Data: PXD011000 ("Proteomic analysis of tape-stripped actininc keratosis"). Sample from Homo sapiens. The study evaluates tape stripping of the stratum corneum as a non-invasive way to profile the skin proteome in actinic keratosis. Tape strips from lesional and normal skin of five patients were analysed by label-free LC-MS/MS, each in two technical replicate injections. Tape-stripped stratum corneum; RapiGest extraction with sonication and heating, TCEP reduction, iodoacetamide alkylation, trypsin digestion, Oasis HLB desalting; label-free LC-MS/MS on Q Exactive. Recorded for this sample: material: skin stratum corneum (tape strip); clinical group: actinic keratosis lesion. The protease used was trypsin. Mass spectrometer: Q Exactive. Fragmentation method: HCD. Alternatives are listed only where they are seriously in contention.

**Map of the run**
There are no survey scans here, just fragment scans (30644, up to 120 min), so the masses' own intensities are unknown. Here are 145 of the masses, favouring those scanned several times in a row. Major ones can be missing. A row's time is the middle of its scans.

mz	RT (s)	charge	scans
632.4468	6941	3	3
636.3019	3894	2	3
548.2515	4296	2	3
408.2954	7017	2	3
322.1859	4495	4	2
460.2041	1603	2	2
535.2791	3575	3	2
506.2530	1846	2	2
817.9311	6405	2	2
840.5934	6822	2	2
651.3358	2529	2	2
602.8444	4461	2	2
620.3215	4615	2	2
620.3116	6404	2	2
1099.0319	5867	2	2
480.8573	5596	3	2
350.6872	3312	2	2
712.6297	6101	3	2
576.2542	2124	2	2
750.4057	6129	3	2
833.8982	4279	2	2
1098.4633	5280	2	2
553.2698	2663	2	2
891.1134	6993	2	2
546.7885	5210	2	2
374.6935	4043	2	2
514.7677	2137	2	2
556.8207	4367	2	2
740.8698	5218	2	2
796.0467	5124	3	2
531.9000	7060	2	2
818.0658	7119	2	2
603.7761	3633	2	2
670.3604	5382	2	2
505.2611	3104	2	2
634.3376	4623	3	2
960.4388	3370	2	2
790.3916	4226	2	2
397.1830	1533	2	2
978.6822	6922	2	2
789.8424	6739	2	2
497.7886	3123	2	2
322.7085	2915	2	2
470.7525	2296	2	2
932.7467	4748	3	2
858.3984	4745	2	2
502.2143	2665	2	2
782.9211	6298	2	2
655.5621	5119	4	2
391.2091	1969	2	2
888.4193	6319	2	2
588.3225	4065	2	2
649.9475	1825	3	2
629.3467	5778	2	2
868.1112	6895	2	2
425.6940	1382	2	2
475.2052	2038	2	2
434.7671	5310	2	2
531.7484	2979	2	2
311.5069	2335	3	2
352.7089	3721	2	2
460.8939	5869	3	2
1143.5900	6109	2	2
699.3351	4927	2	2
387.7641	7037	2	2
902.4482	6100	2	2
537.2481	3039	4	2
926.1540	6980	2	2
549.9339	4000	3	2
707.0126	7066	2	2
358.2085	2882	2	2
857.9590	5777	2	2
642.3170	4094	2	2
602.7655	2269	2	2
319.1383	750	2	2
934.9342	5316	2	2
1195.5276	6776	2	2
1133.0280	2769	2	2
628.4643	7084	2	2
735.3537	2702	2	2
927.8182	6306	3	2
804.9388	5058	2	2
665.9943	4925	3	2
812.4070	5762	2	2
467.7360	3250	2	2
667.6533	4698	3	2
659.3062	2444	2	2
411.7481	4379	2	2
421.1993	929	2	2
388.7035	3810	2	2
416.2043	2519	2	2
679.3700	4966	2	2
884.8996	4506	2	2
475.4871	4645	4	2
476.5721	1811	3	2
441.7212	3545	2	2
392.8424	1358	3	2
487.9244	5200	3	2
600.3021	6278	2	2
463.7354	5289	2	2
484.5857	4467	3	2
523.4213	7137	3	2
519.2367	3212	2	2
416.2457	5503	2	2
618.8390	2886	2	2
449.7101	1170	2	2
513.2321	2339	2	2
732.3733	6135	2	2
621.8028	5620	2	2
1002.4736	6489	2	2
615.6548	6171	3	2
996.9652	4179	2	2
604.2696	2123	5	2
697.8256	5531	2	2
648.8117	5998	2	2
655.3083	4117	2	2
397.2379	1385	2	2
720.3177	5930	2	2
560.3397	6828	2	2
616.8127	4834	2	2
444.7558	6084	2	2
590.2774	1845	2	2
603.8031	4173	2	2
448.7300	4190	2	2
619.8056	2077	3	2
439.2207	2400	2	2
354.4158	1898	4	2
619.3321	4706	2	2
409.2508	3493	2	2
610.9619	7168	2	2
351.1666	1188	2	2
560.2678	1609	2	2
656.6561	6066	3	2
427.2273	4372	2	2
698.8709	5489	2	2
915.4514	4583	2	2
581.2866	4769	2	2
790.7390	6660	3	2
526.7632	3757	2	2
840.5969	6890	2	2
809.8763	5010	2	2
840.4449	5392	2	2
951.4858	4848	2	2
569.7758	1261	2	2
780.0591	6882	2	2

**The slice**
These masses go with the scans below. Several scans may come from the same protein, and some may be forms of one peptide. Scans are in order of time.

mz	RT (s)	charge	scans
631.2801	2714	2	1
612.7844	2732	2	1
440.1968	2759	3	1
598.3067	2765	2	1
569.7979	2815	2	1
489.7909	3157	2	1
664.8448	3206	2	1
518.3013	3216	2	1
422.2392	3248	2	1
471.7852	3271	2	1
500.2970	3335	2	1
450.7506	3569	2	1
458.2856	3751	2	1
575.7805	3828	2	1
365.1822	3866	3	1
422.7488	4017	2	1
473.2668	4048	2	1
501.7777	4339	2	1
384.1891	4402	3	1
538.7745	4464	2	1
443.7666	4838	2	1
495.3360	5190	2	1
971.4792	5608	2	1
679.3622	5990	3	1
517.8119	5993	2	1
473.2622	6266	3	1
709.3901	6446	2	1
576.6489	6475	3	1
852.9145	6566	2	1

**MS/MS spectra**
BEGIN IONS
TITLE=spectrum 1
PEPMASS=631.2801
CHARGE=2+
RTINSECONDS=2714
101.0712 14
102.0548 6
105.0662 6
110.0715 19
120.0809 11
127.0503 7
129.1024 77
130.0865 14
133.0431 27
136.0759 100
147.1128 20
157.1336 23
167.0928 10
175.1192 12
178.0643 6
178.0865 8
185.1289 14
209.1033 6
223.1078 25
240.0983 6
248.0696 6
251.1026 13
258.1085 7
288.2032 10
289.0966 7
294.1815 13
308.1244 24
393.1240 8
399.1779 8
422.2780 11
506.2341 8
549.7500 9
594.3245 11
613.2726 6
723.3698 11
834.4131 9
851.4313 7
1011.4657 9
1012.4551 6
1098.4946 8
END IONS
Peak identities:
* 147.1128 = y1
* 294.1815 = y2
* 422.2780 = y3
* 594.3245 = y5
* 723.3698 = y6
* 851.4313 = y7
* 1011.4657 = y8
* 506.2341 = y8²⁺
* 1098.4946 = y9
* 549.7500 = y9²⁺
* 251.1026 = b2
* 129.1024 = y1-H2O
* 130.0865 = y1-NH3
* 834.4131 = y7-NH3
* 393.1240 = b3-H2O
* 223.1078 = a2
* 240.0983 = internal QE-H2O
* 248.0696 = internal SC(cam)
* 258.1085 = internal QE
* 289.0966 = internal C(cam)Q
* 101.0712 = imm(Q)
* 102.0548 = imm(E)
* 120.0809 = imm(F)
* 133.0431 = imm(C(cam))
* 136.0759 = imm(Y)
Candidate peptides:
1. YSC(cam)QEGDKFK [99%]
Source protein: Protein S100-A2 (S100A2, P29034)

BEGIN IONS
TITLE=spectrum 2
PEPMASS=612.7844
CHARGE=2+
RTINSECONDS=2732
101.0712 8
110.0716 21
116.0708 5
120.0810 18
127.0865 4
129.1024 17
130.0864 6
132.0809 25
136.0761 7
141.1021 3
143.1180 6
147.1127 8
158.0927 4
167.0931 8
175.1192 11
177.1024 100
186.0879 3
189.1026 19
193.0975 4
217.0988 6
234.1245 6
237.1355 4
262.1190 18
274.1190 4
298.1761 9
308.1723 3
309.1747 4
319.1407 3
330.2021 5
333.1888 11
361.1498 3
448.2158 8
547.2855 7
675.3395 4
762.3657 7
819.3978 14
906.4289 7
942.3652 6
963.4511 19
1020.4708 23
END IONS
Peak identities:
* 175.1192 = y1
* 333.1888 = y3
* 448.2158 = y4
* 547.2855 = y5
* 675.3395 = y6
* 819.3978 = y8
* 906.4289 = y9
* 963.4511 = y10
* 1020.4708 = y11
* 262.1190 = b2
* 319.1407 = b3
* 158.0927 = y1-NH3
* 177.1024 = a1
* 234.1245 = a2
* 101.0712 = imm(Q)
* 120.0810 = imm(F)
Candidate peptides:
1. (cam)-FGGSGSQVDSAR [85%]
Source protein: 26S proteasome non-ATPase regulatory subunit 2 (PSMD2, Q13200)

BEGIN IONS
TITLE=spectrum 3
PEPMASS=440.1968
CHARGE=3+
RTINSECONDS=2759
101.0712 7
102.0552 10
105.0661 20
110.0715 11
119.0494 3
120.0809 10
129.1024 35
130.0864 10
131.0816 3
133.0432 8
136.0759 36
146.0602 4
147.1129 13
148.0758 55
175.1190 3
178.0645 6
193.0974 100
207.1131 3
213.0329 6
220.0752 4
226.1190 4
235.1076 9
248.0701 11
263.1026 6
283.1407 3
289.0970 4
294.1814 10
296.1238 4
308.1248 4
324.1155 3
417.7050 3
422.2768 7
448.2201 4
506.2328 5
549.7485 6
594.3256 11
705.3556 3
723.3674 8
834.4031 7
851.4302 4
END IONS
Against scan 1, this peptide measures about 57.02 Da heavier. Shared peaks include scan 1's y1, y2, y3, y5, y6, y7, y8²⁺ and y9²⁺. Moved by the same mass: that scan's b2 to 308.1248.
Peak identities:
* 147.1129 = y1
* 294.1814 = y2
* 422.2768 = y3
* 594.3256 = y5
* 723.3674 = y6
* 851.4302 = y7
* 506.2328 = y8²⁺
* 549.7485 = y9²⁺
* 308.1248 = b2
* 129.1024 = y1-H2O
* 130.0864 = y1-NH3
* 705.3556 = y6-H2O
* 834.4031 = y7-NH3
* 417.7050 = y7-NH3²⁺
* 193.0974 = a1
* 220.0752 = internal SC(cam)-CO
* 248.0701 = internal SC(cam)
* 289.0970 = internal C(cam)Q
* 448.2201 = internal GDKF
* 101.0712 = imm(Q)
* 102.0552 = imm(E)
* 120.0809 = imm(F)
* 133.0432 = imm(C(cam))
* 136.0759 = imm(Y)
Candidate peptides:
1. (cam)-YSC(cam)QEGDKFK [85%]
Source protein: Protein S100-A2 (S100A2, P29034)

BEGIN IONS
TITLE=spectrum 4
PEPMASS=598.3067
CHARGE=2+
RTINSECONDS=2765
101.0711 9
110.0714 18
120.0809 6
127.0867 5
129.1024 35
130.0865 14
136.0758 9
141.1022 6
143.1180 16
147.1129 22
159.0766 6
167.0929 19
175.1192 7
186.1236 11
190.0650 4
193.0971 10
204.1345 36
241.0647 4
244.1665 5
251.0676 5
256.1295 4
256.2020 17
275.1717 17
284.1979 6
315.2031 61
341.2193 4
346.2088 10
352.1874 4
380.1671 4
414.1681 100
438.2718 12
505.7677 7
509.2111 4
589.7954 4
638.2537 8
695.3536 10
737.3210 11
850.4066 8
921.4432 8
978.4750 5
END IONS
Peak identities:
* 147.1129 = y1
* 204.1345 = y2
* 275.1717 = y3
* 346.2088 = y4
* 505.7677 = y9²⁺
* 380.1671 = b3
* 509.2111 = b4
* 638.2537 = b5
* 737.3210 = b6
* 850.4066 = b7
* 921.4432 = b8
* 129.1024 = y1-H2O
* 130.0865 = y1-NH3
* 186.1236 = y2-H2O
* 589.7954 = parent-NH3²⁺
* 284.1979 = internal VLA
* 110.0714 = imm(H)
Candidate peptides:
1. ANH(cam)EEVLAAGK [85%]
2. (cam)-ANHEEVLAAGK [5%]
The peaks do not settle the modification site.
Source protein: Purine nucleoside phosphorylase (PNP, P00491)

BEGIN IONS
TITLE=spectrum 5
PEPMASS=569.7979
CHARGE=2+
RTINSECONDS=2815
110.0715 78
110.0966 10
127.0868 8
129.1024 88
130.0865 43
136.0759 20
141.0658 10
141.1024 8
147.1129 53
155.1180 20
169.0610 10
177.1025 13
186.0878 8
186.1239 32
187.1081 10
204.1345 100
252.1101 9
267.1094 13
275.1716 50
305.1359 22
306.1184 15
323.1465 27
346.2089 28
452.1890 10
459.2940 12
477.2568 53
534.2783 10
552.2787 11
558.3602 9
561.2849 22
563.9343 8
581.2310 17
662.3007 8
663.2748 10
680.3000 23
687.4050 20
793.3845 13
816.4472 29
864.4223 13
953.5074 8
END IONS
Relative to scan 4, the neutral mass is about 57.02 Da lighter. The peaks in common include scan 4's y1, y2, y3 and y4. Shifted by that mass: that scan's b3 to 323.1465, b4 to 452.1890, b5 to 581.2310, b6 to 680.3000, b7 to 793.3845.
Peak identities:
* 147.1129 = y1
* 204.1345 = y2
* 275.1716 = y3
* 346.2089 = y4
* 459.2940 = y5
* 558.3602 = y6
* 687.4050 = y7
* 816.4472 = y8
* 953.5074 = y9
* 477.2568 = y9²⁺
* 534.2783 = y10²⁺
* 186.0878 = b2
* 323.1465 = b3
* 452.1890 = b4
* 581.2310 = b5
* 680.3000 = b6
* 793.3845 = b7
* 864.4223 = b8
* 129.1024 = y1-H2O
* 130.0865 = y1-NH3
* 186.1239 = y2-H2O
* 187.1081 = y2-NH3
* 169.0610 = b2-NH3
* 305.1359 = b3-H2O
* 306.1184 = b3-NH3
* 663.2748 = b6-NH3
* 561.2849 = parent-NH3²⁺
* 252.1101 = internal NH
* 267.1094 = internal HE
* 110.0715 = imm(H)
Candidate peptides:
1. ANHEEVLAAGK [99%]
Source protein: Purine nucleoside phosphorylase (PNP, P00491)

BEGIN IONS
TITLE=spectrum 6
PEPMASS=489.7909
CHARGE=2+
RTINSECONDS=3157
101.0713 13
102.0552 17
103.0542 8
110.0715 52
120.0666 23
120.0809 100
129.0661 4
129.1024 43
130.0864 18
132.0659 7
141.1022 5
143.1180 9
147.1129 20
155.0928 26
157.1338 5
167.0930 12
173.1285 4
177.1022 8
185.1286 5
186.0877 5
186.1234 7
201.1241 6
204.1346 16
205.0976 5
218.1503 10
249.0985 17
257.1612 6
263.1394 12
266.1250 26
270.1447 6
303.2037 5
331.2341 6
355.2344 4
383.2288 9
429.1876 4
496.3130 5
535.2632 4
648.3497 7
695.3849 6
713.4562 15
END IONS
Peak identities:
* 147.1129 = y1
* 218.1503 = y2
* 331.2341 = y3
* 713.4562 = y7
* 266.1250 = b2
* 535.2632 = b5
* 648.3497 = b6
* 129.1024 = y1-H2O
* 130.0864 = y1-NH3
* 201.1241 = y2-NH3
* 249.0985 = b2-NH3
* 270.1447 = internal PTA
* 383.2288 = internal PTAI
* 496.3130 = internal PTAII
* 101.0713 = imm(Q)
* 110.0715 = imm(H)
Candidate peptides:
1. HQPTAIIAK [99%]
Source protein: Transketolase (TKT, P29401)

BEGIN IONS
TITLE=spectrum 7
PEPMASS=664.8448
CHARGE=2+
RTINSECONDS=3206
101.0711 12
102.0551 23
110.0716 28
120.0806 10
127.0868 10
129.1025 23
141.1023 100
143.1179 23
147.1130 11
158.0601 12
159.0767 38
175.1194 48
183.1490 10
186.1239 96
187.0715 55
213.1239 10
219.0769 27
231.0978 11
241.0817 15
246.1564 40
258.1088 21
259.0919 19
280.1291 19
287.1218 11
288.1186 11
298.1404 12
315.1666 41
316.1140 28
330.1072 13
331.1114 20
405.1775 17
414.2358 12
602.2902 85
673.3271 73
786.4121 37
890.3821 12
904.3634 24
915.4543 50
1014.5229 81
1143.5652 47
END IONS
Peak identities:
* 175.1194 = y1
* 602.2902 = y6
* 673.3271 = y7
* 786.4121 = y8
* 915.4543 = y9
* 1014.5229 = y10
* 1143.5652 = y11
* 186.1239 = b1
* 315.1666 = b2
* 414.2358 = b3
* 298.1404 = b2-NH3
* 159.0767 = internal AS
* 102.0551 = imm(E)
Candidate peptides:
1. (cam)-KEVELAPGASDR [85%]
Source protein: Protein-glutamine gamma-glutamyltransferase K (TGM1, P22735)

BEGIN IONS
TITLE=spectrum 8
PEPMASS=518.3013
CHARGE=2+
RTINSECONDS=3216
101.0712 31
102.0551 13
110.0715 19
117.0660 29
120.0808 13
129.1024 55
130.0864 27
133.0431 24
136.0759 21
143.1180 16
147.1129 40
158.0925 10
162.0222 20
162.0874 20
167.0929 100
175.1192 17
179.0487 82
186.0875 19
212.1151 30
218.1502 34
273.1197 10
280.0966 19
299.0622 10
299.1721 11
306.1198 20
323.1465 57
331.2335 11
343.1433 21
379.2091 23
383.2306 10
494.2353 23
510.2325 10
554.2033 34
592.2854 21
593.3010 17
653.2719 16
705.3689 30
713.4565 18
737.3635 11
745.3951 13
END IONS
Peak identities:
* 147.1129 = y1
* 218.1502 = y2
* 331.2335 = y3
* 713.4565 = y7
* 323.1465 = b2
* 592.2854 = b5
* 705.3689 = b6
* 129.1024 = y1-H2O
* 130.0864 = y1-NH3
* 306.1198 = b2-NH3
* 167.0929 = a1
* 383.2306 = internal PTAI
* 101.0712 = imm(Q)
* 110.0715 = imm(H)
Candidate peptides:
1. (cam)-HQPTAIIAK [45%]
2. H(cam)QPTAIIAK [25%]
The peaks do not settle the modification site.
Source protein: Transketolase (TKT, P29401), if the peptide is right

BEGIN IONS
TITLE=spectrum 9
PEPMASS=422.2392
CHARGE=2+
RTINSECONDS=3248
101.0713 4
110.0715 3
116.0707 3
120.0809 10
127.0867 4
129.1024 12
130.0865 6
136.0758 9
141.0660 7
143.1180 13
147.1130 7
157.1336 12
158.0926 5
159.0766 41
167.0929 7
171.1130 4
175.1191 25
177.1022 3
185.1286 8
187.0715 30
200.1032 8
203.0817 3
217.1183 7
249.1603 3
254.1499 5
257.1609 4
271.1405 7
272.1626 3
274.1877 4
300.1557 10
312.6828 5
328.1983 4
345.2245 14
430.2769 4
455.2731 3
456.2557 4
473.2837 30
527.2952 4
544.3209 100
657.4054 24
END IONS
Peak identities:
* 175.1191 = y1
* 274.1877 = y2
* 345.2245 = y3
* 473.2837 = y4
* 544.3209 = y5
* 657.4054 = y6
* 187.0715 = b2
* 300.1557 = b3
* 158.0926 = y1-NH3
* 257.1609 = y2-NH3
* 328.1983 = y3-NH3
* 455.2731 = y4-H2O
* 456.2557 = y4-NH3
* 527.2952 = y5-NH3
* 159.0766 = a2
* 272.1626 = a3
* 143.1180 = internal AV-CO
* 157.1336 = internal AI-CO
* 171.1130 = internal AV
* 185.1286 = internal AI
* 200.1032 = internal AQ
* 271.1405 = internal AQA
* 101.0713 = imm(Q)
Candidate peptides:
1. DAIAQAVR [99%]
Source protein: Transketolase (TKT, P29401)

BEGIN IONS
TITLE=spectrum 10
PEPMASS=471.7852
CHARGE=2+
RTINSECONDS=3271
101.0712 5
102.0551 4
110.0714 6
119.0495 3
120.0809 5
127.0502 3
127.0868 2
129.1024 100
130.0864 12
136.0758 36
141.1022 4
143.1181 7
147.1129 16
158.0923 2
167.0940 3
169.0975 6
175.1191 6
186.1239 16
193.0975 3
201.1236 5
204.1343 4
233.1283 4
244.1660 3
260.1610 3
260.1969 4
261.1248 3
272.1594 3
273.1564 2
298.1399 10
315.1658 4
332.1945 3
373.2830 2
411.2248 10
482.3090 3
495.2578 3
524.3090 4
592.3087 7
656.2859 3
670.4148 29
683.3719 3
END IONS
Peak identities:
* 147.1129 = y1
* 260.1969 = y2
* 373.2830 = y3
* 670.4148 = y6
* 273.1564 = b3
* 683.3719 = b7
* 129.1024 = y1-H2O
* 130.0864 = y1-NH3
* 127.0502 = b2-H2O
* 298.1399 = internal PAE
* 411.2248 = internal PAEL
* 524.3090 = internal PAELL
* 102.0551 = imm(E)
Candidate peptides:
1. SGKPAELLK [98%]
Source protein: Transketolase (TKT, P29401)

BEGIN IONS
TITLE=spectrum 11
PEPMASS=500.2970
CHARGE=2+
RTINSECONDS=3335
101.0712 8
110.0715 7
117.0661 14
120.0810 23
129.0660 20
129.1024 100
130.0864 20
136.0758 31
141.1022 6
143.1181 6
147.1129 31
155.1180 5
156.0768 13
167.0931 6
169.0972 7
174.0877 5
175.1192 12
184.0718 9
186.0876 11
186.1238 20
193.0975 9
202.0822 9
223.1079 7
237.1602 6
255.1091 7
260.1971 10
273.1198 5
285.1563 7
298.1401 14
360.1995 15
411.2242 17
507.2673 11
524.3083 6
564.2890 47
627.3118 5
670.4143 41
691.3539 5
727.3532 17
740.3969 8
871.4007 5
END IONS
Compared with scan 10, the neutral mass is about 57.02 Da heavier. Shared peaks include that scan's y1, y2 and y6. Moved by the same mass: scan 10's b7 to 740.3969.
Peak identities:
* 147.1129 = y1
* 260.1971 = y2
* 670.4143 = y6
* 202.0822 = b2
* 627.3118 = b6
* 740.3969 = b7
* 129.1024 = y1-H2O
* 130.0864 = y1-NH3
* 184.0718 = b2-H2O
* 117.0661 = a1
* 174.0877 = a2
* 298.1401 = internal PAE
* 411.2242 = internal PAEL
* 524.3083 = internal PAELL
Candidate peptides:
1. (cam)-SGKPAELLK [70%]
Source protein: Transketolase (TKT, P29401), if the peptide is right

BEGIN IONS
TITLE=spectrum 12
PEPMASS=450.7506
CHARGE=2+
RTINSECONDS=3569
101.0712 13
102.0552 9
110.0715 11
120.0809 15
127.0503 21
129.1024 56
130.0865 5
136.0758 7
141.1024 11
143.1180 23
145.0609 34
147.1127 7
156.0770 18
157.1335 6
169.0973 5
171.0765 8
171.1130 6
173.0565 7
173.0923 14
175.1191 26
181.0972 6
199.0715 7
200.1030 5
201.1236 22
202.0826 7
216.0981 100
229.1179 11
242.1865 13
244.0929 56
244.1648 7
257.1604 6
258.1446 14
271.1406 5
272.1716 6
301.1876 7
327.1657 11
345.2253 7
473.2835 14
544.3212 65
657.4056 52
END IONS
Compared with scan 9, this peptide measures about 57.02 Da heavier. The peaks in common include that scan's y1, y3, y4, y5 and y6. Moved by the same mass: that scan's b2 to 244.0929.
Peak identities:
* 175.1191 = y1
* 345.2253 = y3
* 473.2835 = y4
* 544.3212 = y5
* 657.4056 = y6
* 173.0565 = b1
* 244.0929 = b2
* 257.1604 = y2-NH3
* 145.0609 = a1
* 216.0981 = a2
* 143.1180 = internal AV-CO
* 171.1130 = internal AV
* 200.1030 = internal AQ
* 271.1406 = internal AQA
* 101.0712 = imm(Q)
Candidate peptides:
1. (cam)-DAIAQAVR [85%]
Source protein: Transketolase (TKT, P29401)

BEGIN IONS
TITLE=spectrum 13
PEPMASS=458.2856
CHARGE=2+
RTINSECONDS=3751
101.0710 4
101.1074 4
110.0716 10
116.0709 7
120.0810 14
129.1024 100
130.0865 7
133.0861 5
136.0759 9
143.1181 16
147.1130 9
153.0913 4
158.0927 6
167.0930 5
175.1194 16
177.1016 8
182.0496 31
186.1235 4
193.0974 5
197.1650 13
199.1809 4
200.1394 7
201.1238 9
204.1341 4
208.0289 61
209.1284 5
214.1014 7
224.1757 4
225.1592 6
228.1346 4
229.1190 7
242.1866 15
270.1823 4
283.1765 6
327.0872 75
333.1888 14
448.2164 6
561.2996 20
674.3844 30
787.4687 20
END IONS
Peak identities:
* 175.1194 = y1
* 333.1888 = y3
* 448.2164 = y4
* 561.2996 = y5
* 674.3844 = y6
* 787.4687 = y7
* 242.1866 = b2
* 158.0927 = y1-NH3
* 224.1757 = b2-H2O
* 225.1592 = b2-NH3
* 101.1074 = a1
Candidate peptides:
1. KLILDSAR [99%]
Source protein: Transketolase (TKT, P29401)

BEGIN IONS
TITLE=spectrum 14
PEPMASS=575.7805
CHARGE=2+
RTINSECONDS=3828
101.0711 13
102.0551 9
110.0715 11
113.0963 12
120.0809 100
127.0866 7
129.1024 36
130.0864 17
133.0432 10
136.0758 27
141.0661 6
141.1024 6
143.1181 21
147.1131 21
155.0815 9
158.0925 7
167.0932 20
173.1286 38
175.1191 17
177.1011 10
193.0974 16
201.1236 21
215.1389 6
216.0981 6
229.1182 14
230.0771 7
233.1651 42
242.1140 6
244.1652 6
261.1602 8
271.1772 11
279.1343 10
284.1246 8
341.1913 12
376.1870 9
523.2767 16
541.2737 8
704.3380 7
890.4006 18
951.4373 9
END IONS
Peak identities:
* 147.1131 = y1
* 341.1913 = y2
* 541.2737 = y4
* 704.3380 = y5
* 890.4006 = y7
* 261.1602 = b2
* 376.1870 = b3
* 129.1024 = y1-H2O
* 130.0864 = y1-NH3
* 233.1651 = a2
* 201.1236 = internal LD-CO
* 229.1182 = internal LD
* 102.0551 = imm(E)
* 110.0715 = imm(H)
* 120.0809 = imm(F)
* 136.0758 = imm(Y)
Candidate peptides:
1. FLDAYAEH(cam)K [75%]
Source protein: Lysosomal acid glucosylceramidase (GBA1, P04062), if the peptide is right

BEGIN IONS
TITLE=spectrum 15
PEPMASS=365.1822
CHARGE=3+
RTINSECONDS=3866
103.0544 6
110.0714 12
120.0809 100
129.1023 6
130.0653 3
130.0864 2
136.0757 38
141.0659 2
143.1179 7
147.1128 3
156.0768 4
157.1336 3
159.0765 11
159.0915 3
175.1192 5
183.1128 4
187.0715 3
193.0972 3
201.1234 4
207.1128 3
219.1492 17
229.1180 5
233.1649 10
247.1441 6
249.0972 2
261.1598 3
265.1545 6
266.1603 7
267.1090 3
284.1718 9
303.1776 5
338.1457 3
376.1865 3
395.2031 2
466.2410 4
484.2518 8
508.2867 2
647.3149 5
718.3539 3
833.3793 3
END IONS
Peak identities:
* 147.1128 = y1
* 284.1718 = y2
* 207.1128 = y3²⁺
* 484.2518 = y4
* 647.3149 = y5
* 718.3539 = y6
* 833.3793 = y7
* 261.1598 = b2
* 376.1865 = b3
* 129.1023 = y1-H2O
* 130.0864 = y1-NH3
* 266.1603 = y2-H2O
* 395.2031 = y3-H2O
* 466.2410 = y4-H2O
* 233.1649 = a2
* 159.0765 = internal DA-CO
* 187.0715 = internal DA
* 201.1234 = internal LD-CO
* 229.1180 = internal LD
* 249.0972 = internal EH-H2O
* 267.1090 = internal EH
* 338.1457 = internal AEH
* 110.0714 = imm(H)
* 120.0809 = imm(F)
* 136.0757 = imm(Y)
Candidate peptides:
1. FLDAYAEHK [99%]
Source protein: Lysosomal acid glucosylceramidase (GBA1, P04062)

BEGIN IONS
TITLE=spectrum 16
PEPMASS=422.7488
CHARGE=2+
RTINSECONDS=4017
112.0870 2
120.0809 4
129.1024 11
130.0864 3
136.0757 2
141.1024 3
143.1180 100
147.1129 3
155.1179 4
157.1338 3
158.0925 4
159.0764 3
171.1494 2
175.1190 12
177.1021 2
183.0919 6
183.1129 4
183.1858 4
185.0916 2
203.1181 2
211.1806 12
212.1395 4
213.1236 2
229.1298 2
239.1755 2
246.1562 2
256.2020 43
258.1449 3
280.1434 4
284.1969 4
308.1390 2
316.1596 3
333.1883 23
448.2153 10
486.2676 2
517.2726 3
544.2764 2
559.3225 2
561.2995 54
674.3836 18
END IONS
Relative to scan 13, this peptide measures about 71.07 Da lighter. The peaks in common include scan 13's y1, y3, y4, y5 and y6.
Peak identities:
* 175.1190 = y1
* 246.1562 = y2
* 333.1883 = y3
* 448.2153 = y4
* 561.2995 = y5
* 674.3836 = y6
* 284.1969 = b2
* 158.0925 = y1-NH3
* 229.1298 = y2-NH3
* 316.1596 = y3-NH3
* 544.2764 = y5-NH3
* 143.1180 = a1
* 256.2020 = a2
* 159.0764 = internal SA
* 112.0870 = imm(R-NH3)
Candidate peptides:
1. (cam)-LILDSAR [90%]
Source protein: Transketolase (TKT, P29401)

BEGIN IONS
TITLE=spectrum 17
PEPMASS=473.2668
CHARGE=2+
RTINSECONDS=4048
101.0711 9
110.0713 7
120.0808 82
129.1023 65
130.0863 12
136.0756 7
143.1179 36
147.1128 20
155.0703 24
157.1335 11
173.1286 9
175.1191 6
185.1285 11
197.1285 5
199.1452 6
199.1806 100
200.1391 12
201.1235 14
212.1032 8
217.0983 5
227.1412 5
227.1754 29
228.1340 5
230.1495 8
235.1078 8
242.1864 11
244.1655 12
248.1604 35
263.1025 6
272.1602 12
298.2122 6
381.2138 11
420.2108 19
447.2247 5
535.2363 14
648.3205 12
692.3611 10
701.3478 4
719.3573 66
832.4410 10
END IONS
Peak identities:
* 147.1128 = y1
* 248.1604 = y2
* 420.2108 = y4
* 535.2363 = y5
* 648.3205 = y6
* 719.3573 = y7
* 832.4410 = y8
* 227.1754 = b2
* 298.2122 = b3
* 129.1023 = y1-H2O
* 130.0863 = y1-NH3
* 230.1495 = y2-H2O
* 701.3478 = y7-H2O
* 199.1806 = a2
* 157.1335 = internal IA-CO
* 185.1285 = internal IA
Candidate peptides:
1. IIALDGDTK [99%]
Source protein: Transketolase (TKT, P29401)

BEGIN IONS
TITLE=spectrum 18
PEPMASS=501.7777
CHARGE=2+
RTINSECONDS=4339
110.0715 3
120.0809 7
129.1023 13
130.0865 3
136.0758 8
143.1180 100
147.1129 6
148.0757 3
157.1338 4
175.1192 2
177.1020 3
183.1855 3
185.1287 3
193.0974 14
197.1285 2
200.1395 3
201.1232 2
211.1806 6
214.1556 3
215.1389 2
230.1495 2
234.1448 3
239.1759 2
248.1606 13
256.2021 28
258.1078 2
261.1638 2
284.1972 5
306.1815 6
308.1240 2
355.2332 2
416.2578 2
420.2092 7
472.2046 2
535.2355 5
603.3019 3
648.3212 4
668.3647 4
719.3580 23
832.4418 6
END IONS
Against scan 17, the neutral mass is about 57.02 Da heavier. Shared peaks include that scan's y1, y2, y4, y5, y6, y7 and y8. Shifted by that mass: scan 17's b2 to 284.1972, b3 to 355.2332.
Peak identities:
* 147.1129 = y1
* 248.1606 = y2
* 420.2092 = y4
* 535.2355 = y5
* 648.3212 = y6
* 719.3580 = y7
* 832.4418 = y8
* 284.1972 = b2
* 355.2332 = b3
* 129.1023 = y1-H2O
* 130.0865 = y1-NH3
* 230.1495 = y2-H2O
* 143.1180 = a1
* 256.2021 = a2
* 157.1338 = internal IA-CO
* 185.1287 = internal IA
Candidate peptides:
1. (cam)-IIALDGDTK [90%]
Source protein: Transketolase (TKT, P29401)

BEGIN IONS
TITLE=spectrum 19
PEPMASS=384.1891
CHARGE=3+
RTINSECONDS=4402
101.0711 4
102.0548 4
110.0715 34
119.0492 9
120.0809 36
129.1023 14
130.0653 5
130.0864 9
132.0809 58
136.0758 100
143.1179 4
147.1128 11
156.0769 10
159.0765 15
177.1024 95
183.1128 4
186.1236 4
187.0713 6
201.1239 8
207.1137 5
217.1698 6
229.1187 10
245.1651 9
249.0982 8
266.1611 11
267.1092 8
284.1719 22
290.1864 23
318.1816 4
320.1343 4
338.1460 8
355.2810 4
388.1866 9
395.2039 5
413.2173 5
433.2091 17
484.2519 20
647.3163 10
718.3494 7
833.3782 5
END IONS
Relative to scan 15, the neutral mass is about 57.02 Da heavier. The peaks in common include that scan's y1, y2, y3²⁺, y4, y5, y6 and y7. Moved by the same mass: that scan's b2 to 318.1816, b3 to 433.2091.
Peak identities:
* 147.1128 = y1
* 284.1719 = y2
* 413.2173 = y3
* 207.1137 = y3²⁺
* 484.2519 = y4
* 647.3163 = y5
* 718.3494 = y6
* 833.3782 = y7
* 318.1816 = b2
* 433.2091 = b3
* 129.1023 = y1-H2O
* 130.0864 = y1-NH3
* 266.1611 = y2-H2O
* 395.2039 = y3-H2O
* 177.1024 = a1
* 290.1864 = a2
* 159.0765 = internal DA-CO
* 187.0713 = internal DA
* 201.1239 = internal LD-CO
* 229.1187 = internal LD
* 249.0982 = internal EH-H2O
* 267.1092 = internal EH
* 320.1343 = internal AEH-H2O
* 338.1460 = internal AEH
* 102.0548 = imm(E)
* 110.0715 = imm(H)
* 120.0809 = imm(F)
* 136.0758 = imm(Y)
Candidate peptides:
1. (cam)-FLDAYAEHK [70%]
Source protein: Lysosomal acid glucosylceramidase (GBA1, P04062), if the peptide is right

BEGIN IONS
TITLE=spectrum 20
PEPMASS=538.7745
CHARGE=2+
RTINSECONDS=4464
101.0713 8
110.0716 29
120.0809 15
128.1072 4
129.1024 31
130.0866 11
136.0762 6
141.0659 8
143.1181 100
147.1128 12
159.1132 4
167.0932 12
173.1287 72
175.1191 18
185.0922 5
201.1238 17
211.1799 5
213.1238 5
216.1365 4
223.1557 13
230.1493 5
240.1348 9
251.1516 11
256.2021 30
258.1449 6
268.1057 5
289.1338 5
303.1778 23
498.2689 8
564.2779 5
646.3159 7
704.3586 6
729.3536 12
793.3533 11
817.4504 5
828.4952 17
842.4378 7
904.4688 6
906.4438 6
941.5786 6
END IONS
Peak identities:
* 175.1191 = y1
* 303.1778 = y2
* 646.3159 = y5
* 793.3533 = y6
* 906.4438 = y7
* 729.3536 = y6-CH4SO
* 842.4378 = y7-CH4SO
* 143.1181 = a1
* 256.2021 = a2
* 101.0713 = imm(Q)
Candidate peptides:
1. (cam)-LLM(ox)LDDQR [75%]
Source protein: Lysosomal acid glucosylceramidase (GBA1, P04062), if the peptide is right

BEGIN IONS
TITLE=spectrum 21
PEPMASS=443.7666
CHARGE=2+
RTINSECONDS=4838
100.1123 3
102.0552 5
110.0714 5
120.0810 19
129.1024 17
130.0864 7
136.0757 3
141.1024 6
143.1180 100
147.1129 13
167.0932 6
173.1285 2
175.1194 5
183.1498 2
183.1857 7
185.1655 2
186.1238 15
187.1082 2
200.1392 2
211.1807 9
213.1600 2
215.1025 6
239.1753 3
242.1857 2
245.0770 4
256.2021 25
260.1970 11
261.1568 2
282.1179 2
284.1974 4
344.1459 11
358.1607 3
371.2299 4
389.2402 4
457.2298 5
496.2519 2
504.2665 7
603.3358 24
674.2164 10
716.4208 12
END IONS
Peak identities:
* 147.1129 = y1
* 260.1970 = y2
* 389.2402 = y3
* 504.2665 = y4
* 603.3358 = y5
* 716.4208 = y6
* 284.1974 = b2
* 129.1024 = y1-H2O
* 130.0864 = y1-NH3
* 242.1857 = y2-H2O
* 371.2299 = y3-H2O
* 143.1180 = a1
* 256.2021 = a2
* 185.1655 = internal IV-CO
* 187.1082 = internal VD-CO
* 213.1600 = internal IV
* 215.1025 = internal VD
* 245.0770 = internal DE
* 344.1459 = internal VDE
* 358.1607 = internal DEL
* 457.2298 = internal IVDE
* 102.0552 = imm(E)
Candidate peptides:
1. (cam)-IIVDELK [90%]
Source protein: Small ribosomal subunit protein RACK1 (RACK1, P63244)

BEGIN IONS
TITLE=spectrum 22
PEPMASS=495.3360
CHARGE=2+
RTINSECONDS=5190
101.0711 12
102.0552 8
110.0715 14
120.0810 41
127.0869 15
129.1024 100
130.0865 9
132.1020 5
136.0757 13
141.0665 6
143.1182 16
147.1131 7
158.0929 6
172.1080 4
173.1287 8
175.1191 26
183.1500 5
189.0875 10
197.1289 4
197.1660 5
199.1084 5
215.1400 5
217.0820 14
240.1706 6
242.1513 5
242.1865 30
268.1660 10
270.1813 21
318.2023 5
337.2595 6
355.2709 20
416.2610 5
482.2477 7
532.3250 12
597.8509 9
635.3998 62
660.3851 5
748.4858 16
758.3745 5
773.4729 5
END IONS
Peak identities:
* 175.1191 = y1
* 635.3998 = y5
* 318.2023 = y5²⁺
* 748.4858 = y6
* 242.1865 = b2
* 355.2709 = b3
* 158.0929 = y1-NH3
* 337.2595 = b3-H2O
* 110.0715 = imm(H)
Candidate peptides:
1. LKIPLIHR [85%]
Source protein: Lysosomal acid glucosylceramidase (GBA1, P04062)

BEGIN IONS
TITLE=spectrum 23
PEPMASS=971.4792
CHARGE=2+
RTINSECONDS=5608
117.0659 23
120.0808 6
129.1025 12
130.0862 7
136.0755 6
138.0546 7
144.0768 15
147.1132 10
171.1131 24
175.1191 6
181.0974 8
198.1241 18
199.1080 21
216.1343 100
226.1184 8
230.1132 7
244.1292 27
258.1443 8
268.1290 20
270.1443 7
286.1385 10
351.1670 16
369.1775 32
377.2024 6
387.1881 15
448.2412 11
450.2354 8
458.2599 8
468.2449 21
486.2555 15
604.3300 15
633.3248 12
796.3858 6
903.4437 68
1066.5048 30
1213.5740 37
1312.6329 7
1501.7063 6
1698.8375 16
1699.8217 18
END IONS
Peak identities:
* 147.1132 = y1
* 377.2024 = y3
* 448.2412 = y4
* 604.3300 = y6
* 903.4437 = y9
* 1066.5048 = y10
* 1213.5740 = y11
* 1312.6329 = y12
* 1698.8375 = y16
* 244.1292 = b2
* 129.1025 = y1-H2O
* 130.0862 = y1-NH3
* 258.1443 = y2-H2O
* 226.1184 = b2-H2O
* 117.0659 = a1
* 216.1343 = a2
* 171.1131 = internal VA
* 181.0974 = internal PT-H2O
* 199.1080 = internal PT
* 268.1290 = internal PTS-H2O
* 286.1385 = internal PTS
* 387.1881 = internal PTST
* 486.2555 = internal PTSTV
* 633.3248 = internal PTSTVF
* 120.0808 = imm(F)
* 136.0755 = imm(Y)
Candidate peptides:
1. (cam)-SVPTSTVFYPSDGVATEK [70%]
Source protein: Transketolase (TKT, P29401), if the peptide is right

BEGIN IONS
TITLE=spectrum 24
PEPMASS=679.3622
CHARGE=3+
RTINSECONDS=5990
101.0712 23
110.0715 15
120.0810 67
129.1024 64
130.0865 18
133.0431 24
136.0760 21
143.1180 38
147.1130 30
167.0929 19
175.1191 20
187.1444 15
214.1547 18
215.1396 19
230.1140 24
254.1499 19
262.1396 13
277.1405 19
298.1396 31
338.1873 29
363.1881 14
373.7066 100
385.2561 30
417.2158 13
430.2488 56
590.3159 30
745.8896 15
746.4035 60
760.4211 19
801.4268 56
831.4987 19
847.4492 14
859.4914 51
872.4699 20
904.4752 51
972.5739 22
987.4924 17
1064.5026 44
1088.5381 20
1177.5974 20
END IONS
Peak identities:
* 147.1130 = y1
* 262.1396 = y2
* 363.1881 = y3
* 590.3159 = y6
* 760.4211 = y8
* 847.4492 = y9
* 904.4752 = y10
* 1064.5026 = y11
* 1177.5974 = y12
* 338.1873 = b5²⁺
* 746.4035 = b6
* 373.7066 = b6²⁺
* 859.4914 = b7
* 430.2488 = b7²⁺
* 972.5739 = b8
* 129.1024 = y1-H2O
* 130.0865 = y1-NH3
* 167.0929 = a1
* 831.4987 = a7
* 187.1444 = internal LT-CO
* 215.1396 = internal LT
* 101.0712 = imm(Q)
* 110.0715 = imm(H)
* 133.0431 = imm(C(cam))
Candidate peptides:
1. H(cam)RPQVAIIC(cam)GSGLGGLTDK [40%]
2. (cam)-HRPQVAIIC(cam)GSGLGGLTDK [10%]
The peaks do not settle the modification site.
Source protein: Purine nucleoside phosphorylase (PNP, P00491), if the peptide is right

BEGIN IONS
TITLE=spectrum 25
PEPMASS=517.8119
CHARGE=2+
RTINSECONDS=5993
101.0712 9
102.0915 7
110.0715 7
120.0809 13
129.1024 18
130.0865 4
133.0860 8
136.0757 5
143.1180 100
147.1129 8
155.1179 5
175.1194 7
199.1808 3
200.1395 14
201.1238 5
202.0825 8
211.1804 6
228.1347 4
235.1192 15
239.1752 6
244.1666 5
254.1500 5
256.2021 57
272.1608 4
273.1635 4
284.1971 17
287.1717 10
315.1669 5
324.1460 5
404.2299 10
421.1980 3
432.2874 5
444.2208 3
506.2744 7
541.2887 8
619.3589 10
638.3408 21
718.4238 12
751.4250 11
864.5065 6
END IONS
Peak identities:
* 147.1129 = y1
* 404.2299 = y3
* 541.2887 = y4
* 638.3408 = y5
* 751.4250 = y6
* 864.5065 = y7
* 284.1971 = b2
* 129.1024 = y1-H2O
* 130.0865 = y1-NH3
* 200.1395 = y2-H2O
* 201.1238 = y2-NH3
* 143.1180 = a1
* 256.2021 = a2
* 235.1192 = internal PH
* 324.1460 = internal HW
* 421.1980 = internal PHW
* 110.0715 = imm(H)
Candidate peptides:
1. (cam)-LLLPHWAK [85%]
Source protein: Lysosomal acid glucosylceramidase (GBA1, P04062)

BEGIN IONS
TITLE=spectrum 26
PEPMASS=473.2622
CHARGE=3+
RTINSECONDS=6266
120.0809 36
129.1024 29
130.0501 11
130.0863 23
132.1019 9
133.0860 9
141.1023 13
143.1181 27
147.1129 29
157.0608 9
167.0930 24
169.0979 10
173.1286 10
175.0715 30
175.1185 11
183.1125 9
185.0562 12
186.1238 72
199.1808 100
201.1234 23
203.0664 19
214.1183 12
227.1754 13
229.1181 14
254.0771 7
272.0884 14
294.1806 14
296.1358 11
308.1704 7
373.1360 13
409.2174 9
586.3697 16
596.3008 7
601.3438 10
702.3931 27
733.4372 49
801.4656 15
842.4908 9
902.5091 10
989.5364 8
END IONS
Peak identities:
* 147.1129 = y1
* 294.1806 = y2
* 601.3438 = y4
* 702.3931 = y5
* 801.4656 = y6
* 902.5091 = y7
* 989.5364 = y8
* 596.3008 = y10²⁺
* 227.1754 = b2
* 129.1024 = y1-H2O
* 130.0863 = y1-NH3
* 199.1808 = a2
* 409.2174 = internal TH(cam)L
* 120.0809 = imm(F)
Candidate peptides:
1. LLDSSTVTH(cam)LFK [75%]
Source protein: Proteasome subunit alpha type-6 (PSMA6, P60900), if the peptide is right

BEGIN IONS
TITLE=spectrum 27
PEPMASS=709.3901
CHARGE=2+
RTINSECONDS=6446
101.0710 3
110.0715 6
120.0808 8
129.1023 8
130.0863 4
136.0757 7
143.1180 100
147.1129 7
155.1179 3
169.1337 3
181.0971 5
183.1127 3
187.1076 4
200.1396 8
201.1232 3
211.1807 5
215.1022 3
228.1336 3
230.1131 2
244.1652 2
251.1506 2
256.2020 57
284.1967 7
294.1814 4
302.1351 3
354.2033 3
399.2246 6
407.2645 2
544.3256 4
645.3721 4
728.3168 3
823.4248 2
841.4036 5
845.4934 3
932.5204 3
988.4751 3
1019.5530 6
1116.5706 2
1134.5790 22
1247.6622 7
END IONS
Peak identities:
* 147.1129 = y1
* 294.1814 = y2
* 407.2645 = y3
* 544.3256 = y4
* 645.3721 = y5
* 845.4934 = y7
* 932.5204 = y8
* 1019.5530 = y9
* 1134.5790 = y10
* 1247.6622 = y11
* 284.1967 = b2
* 399.2246 = b3
* 129.1023 = y1-H2O
* 130.0863 = y1-NH3
* 1116.5706 = y10-H2O
* 143.1180 = a1
* 256.2020 = a2
* 183.1127 = internal TV-H2O
* 201.1232 = internal TV
* 251.1506 = internal HL
* 110.0715 = imm(H)
* 120.0808 = imm(F)
Candidate peptides:
1. (cam)-LLDSSTVTHLFK [85%]
Source protein: Proteasome subunit alpha type-6 (PSMA6, P60900)

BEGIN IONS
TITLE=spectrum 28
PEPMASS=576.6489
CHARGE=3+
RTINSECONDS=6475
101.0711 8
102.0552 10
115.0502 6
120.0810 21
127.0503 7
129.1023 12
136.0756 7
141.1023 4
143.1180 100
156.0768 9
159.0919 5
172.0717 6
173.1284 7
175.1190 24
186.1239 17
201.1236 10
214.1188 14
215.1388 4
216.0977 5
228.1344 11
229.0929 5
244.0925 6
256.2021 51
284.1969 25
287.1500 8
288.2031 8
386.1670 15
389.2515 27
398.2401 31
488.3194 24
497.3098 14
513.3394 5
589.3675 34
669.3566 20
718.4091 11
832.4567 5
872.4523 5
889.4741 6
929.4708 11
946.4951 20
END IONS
Peak identities:
* 175.1190 = y1
* 288.2031 = y2
* 389.2515 = y3
* 488.3194 = y4
* 589.3675 = y5
* 718.4091 = y6
* 832.4567 = y7
* 889.4741 = y8
* 946.4951 = y9
* 284.1969 = b2
* 398.2401 = b3
* 497.3098 = b4
* 669.3566 = b6
* 186.1239 = y3-H2O²⁺
* 872.4523 = y8-NH3
* 929.4708 = y9-NH3
* 143.1180 = a1
* 256.2021 = a2
* 115.0502 = internal GG
* 172.0717 = internal GN
* 173.1284 = internal TV-CO
* 201.1236 = internal TV
* 214.1188 = internal NV
* 215.1388 = internal TL
* 216.0977 = internal NE-CO
* 228.1344 = internal LN
* 229.0929 = internal GGN
* 244.0925 = internal NE
* 386.1670 = internal NVGD
* 102.0552 = imm(E)
Candidate peptides:
1. (cam)-ILNVGDIGGNETVTLR [75%]
Source protein: Protein-glutamine gamma-glutamyltransferase K (TGM1, P22735), if the peptide is right

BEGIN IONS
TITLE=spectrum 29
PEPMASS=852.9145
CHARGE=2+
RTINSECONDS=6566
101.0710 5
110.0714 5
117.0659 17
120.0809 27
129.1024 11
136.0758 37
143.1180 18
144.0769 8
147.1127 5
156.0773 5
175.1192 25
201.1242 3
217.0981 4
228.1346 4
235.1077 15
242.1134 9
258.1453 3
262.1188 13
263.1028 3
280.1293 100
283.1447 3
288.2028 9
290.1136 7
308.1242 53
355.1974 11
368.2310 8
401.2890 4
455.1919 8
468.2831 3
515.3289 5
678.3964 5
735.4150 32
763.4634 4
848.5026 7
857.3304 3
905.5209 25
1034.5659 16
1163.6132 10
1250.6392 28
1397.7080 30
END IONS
Peak identities:
* 175.1192 = y1
* 288.2028 = y2
* 401.2890 = y3
* 515.3289 = y4
* 678.3964 = y5
* 735.4150 = y6
* 848.5026 = y7
* 905.5209 = y8
* 1034.5659 = y9
* 1163.6132 = y10
* 1250.6392 = y11
* 1397.7080 = y12
* 308.1242 = b2
* 455.1919 = b3
* 857.3304 = b7
* 290.1136 = b2-H2O
* 117.0659 = a1
* 280.1293 = a2
* 217.0981 = internal FS-H2O
* 228.1346 = internal NI
* 235.1077 = internal FS
* 120.0809 = imm(F)
* 136.0758 = imm(Y)
Candidate peptides:
1. (cam)-SYFSEEGIGYNIIR [70%]
Source protein: Lysosomal acid glucosylceramidase (GBA1, P04062), if the peptide is right

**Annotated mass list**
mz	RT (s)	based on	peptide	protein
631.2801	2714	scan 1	YSC(cam)QEGDKFK	S100A2
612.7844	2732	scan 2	(cam)-FGGSGSQVDSAR	PSMD2
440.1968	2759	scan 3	(cam)-YSC(cam)QEGDKFK	S100A2
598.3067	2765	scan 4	ANH(cam)EEVLAAGK (site uncertain)	PNP
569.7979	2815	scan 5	ANHEEVLAAGK	PNP
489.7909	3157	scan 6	HQPTAIIAK	TKT
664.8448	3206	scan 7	(cam)-KEVELAPGASDR	TGM1
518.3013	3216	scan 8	(cam)-HQPTAIIAK (only a guess)	TKT, if the peptide is right
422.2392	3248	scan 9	DAIAQAVR	TKT
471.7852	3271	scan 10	SGKPAELLK	TKT
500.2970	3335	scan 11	(cam)-SGKPAELLK (uncertain)	TKT, if the peptide is right
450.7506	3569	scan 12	(cam)-DAIAQAVR	TKT
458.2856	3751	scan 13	KLILDSAR	TKT
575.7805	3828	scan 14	FLDAYAEH(cam)K (uncertain)	GBA1, if the peptide is right
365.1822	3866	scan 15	FLDAYAEHK	GBA1
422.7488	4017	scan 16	(cam)-LILDSAR	TKT
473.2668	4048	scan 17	IIALDGDTK	TKT
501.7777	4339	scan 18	(cam)-IIALDGDTK	TKT
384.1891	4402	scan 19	(cam)-FLDAYAEHK (uncertain)	GBA1, if the peptide is right
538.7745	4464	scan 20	(cam)-LLM(ox)LDDQR (uncertain)	GBA1, if the peptide is right
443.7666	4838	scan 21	(cam)-IIVDELK	RACK1
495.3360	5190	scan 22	LKIPLIHR	GBA1
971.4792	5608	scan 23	(cam)-SVPTSTVFYPSDGVATEK (uncertain)	TKT, if the peptide is right
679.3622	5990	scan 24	H(cam)RPQVAIIC(cam)GSGLGGLTDK (only a guess)	PNP, if the peptide is right
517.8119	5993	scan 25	(cam)-LLLPHWAK	GBA1
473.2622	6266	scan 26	LLDSSTVTH(cam)LFK (uncertain)	PSMA6, if the peptide is right
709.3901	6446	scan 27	(cam)-LLDSSTVTHLFK	PSMA6
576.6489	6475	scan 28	(cam)-ILNVGDIGGNETVTLR (uncertain)	TGM1, if the peptide is right
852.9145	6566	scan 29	(cam)-SYFSEEGIGYNIIR (uncertain)	GBA1, if the peptide is right

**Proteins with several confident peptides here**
- Scans 6, 9, 10, 12, 13, 16, 17 and 18: 6 peptides of Transketolase (TKT, P29401). These scans cover residues 233-241, 335-343, 543-550, 595-603 and 610-617 of its 623 residues. Scans 8, 11 and 23 may belong here too.
- Scans 15, 22 and 25: 3 peptides of Lysosomal acid glucosylceramidase (GBA1, P04062). These scans cover residues 195-202, 255-263 and 325-332 of its 536 residues. Scans 14, 19, 20 and 29 may belong here too.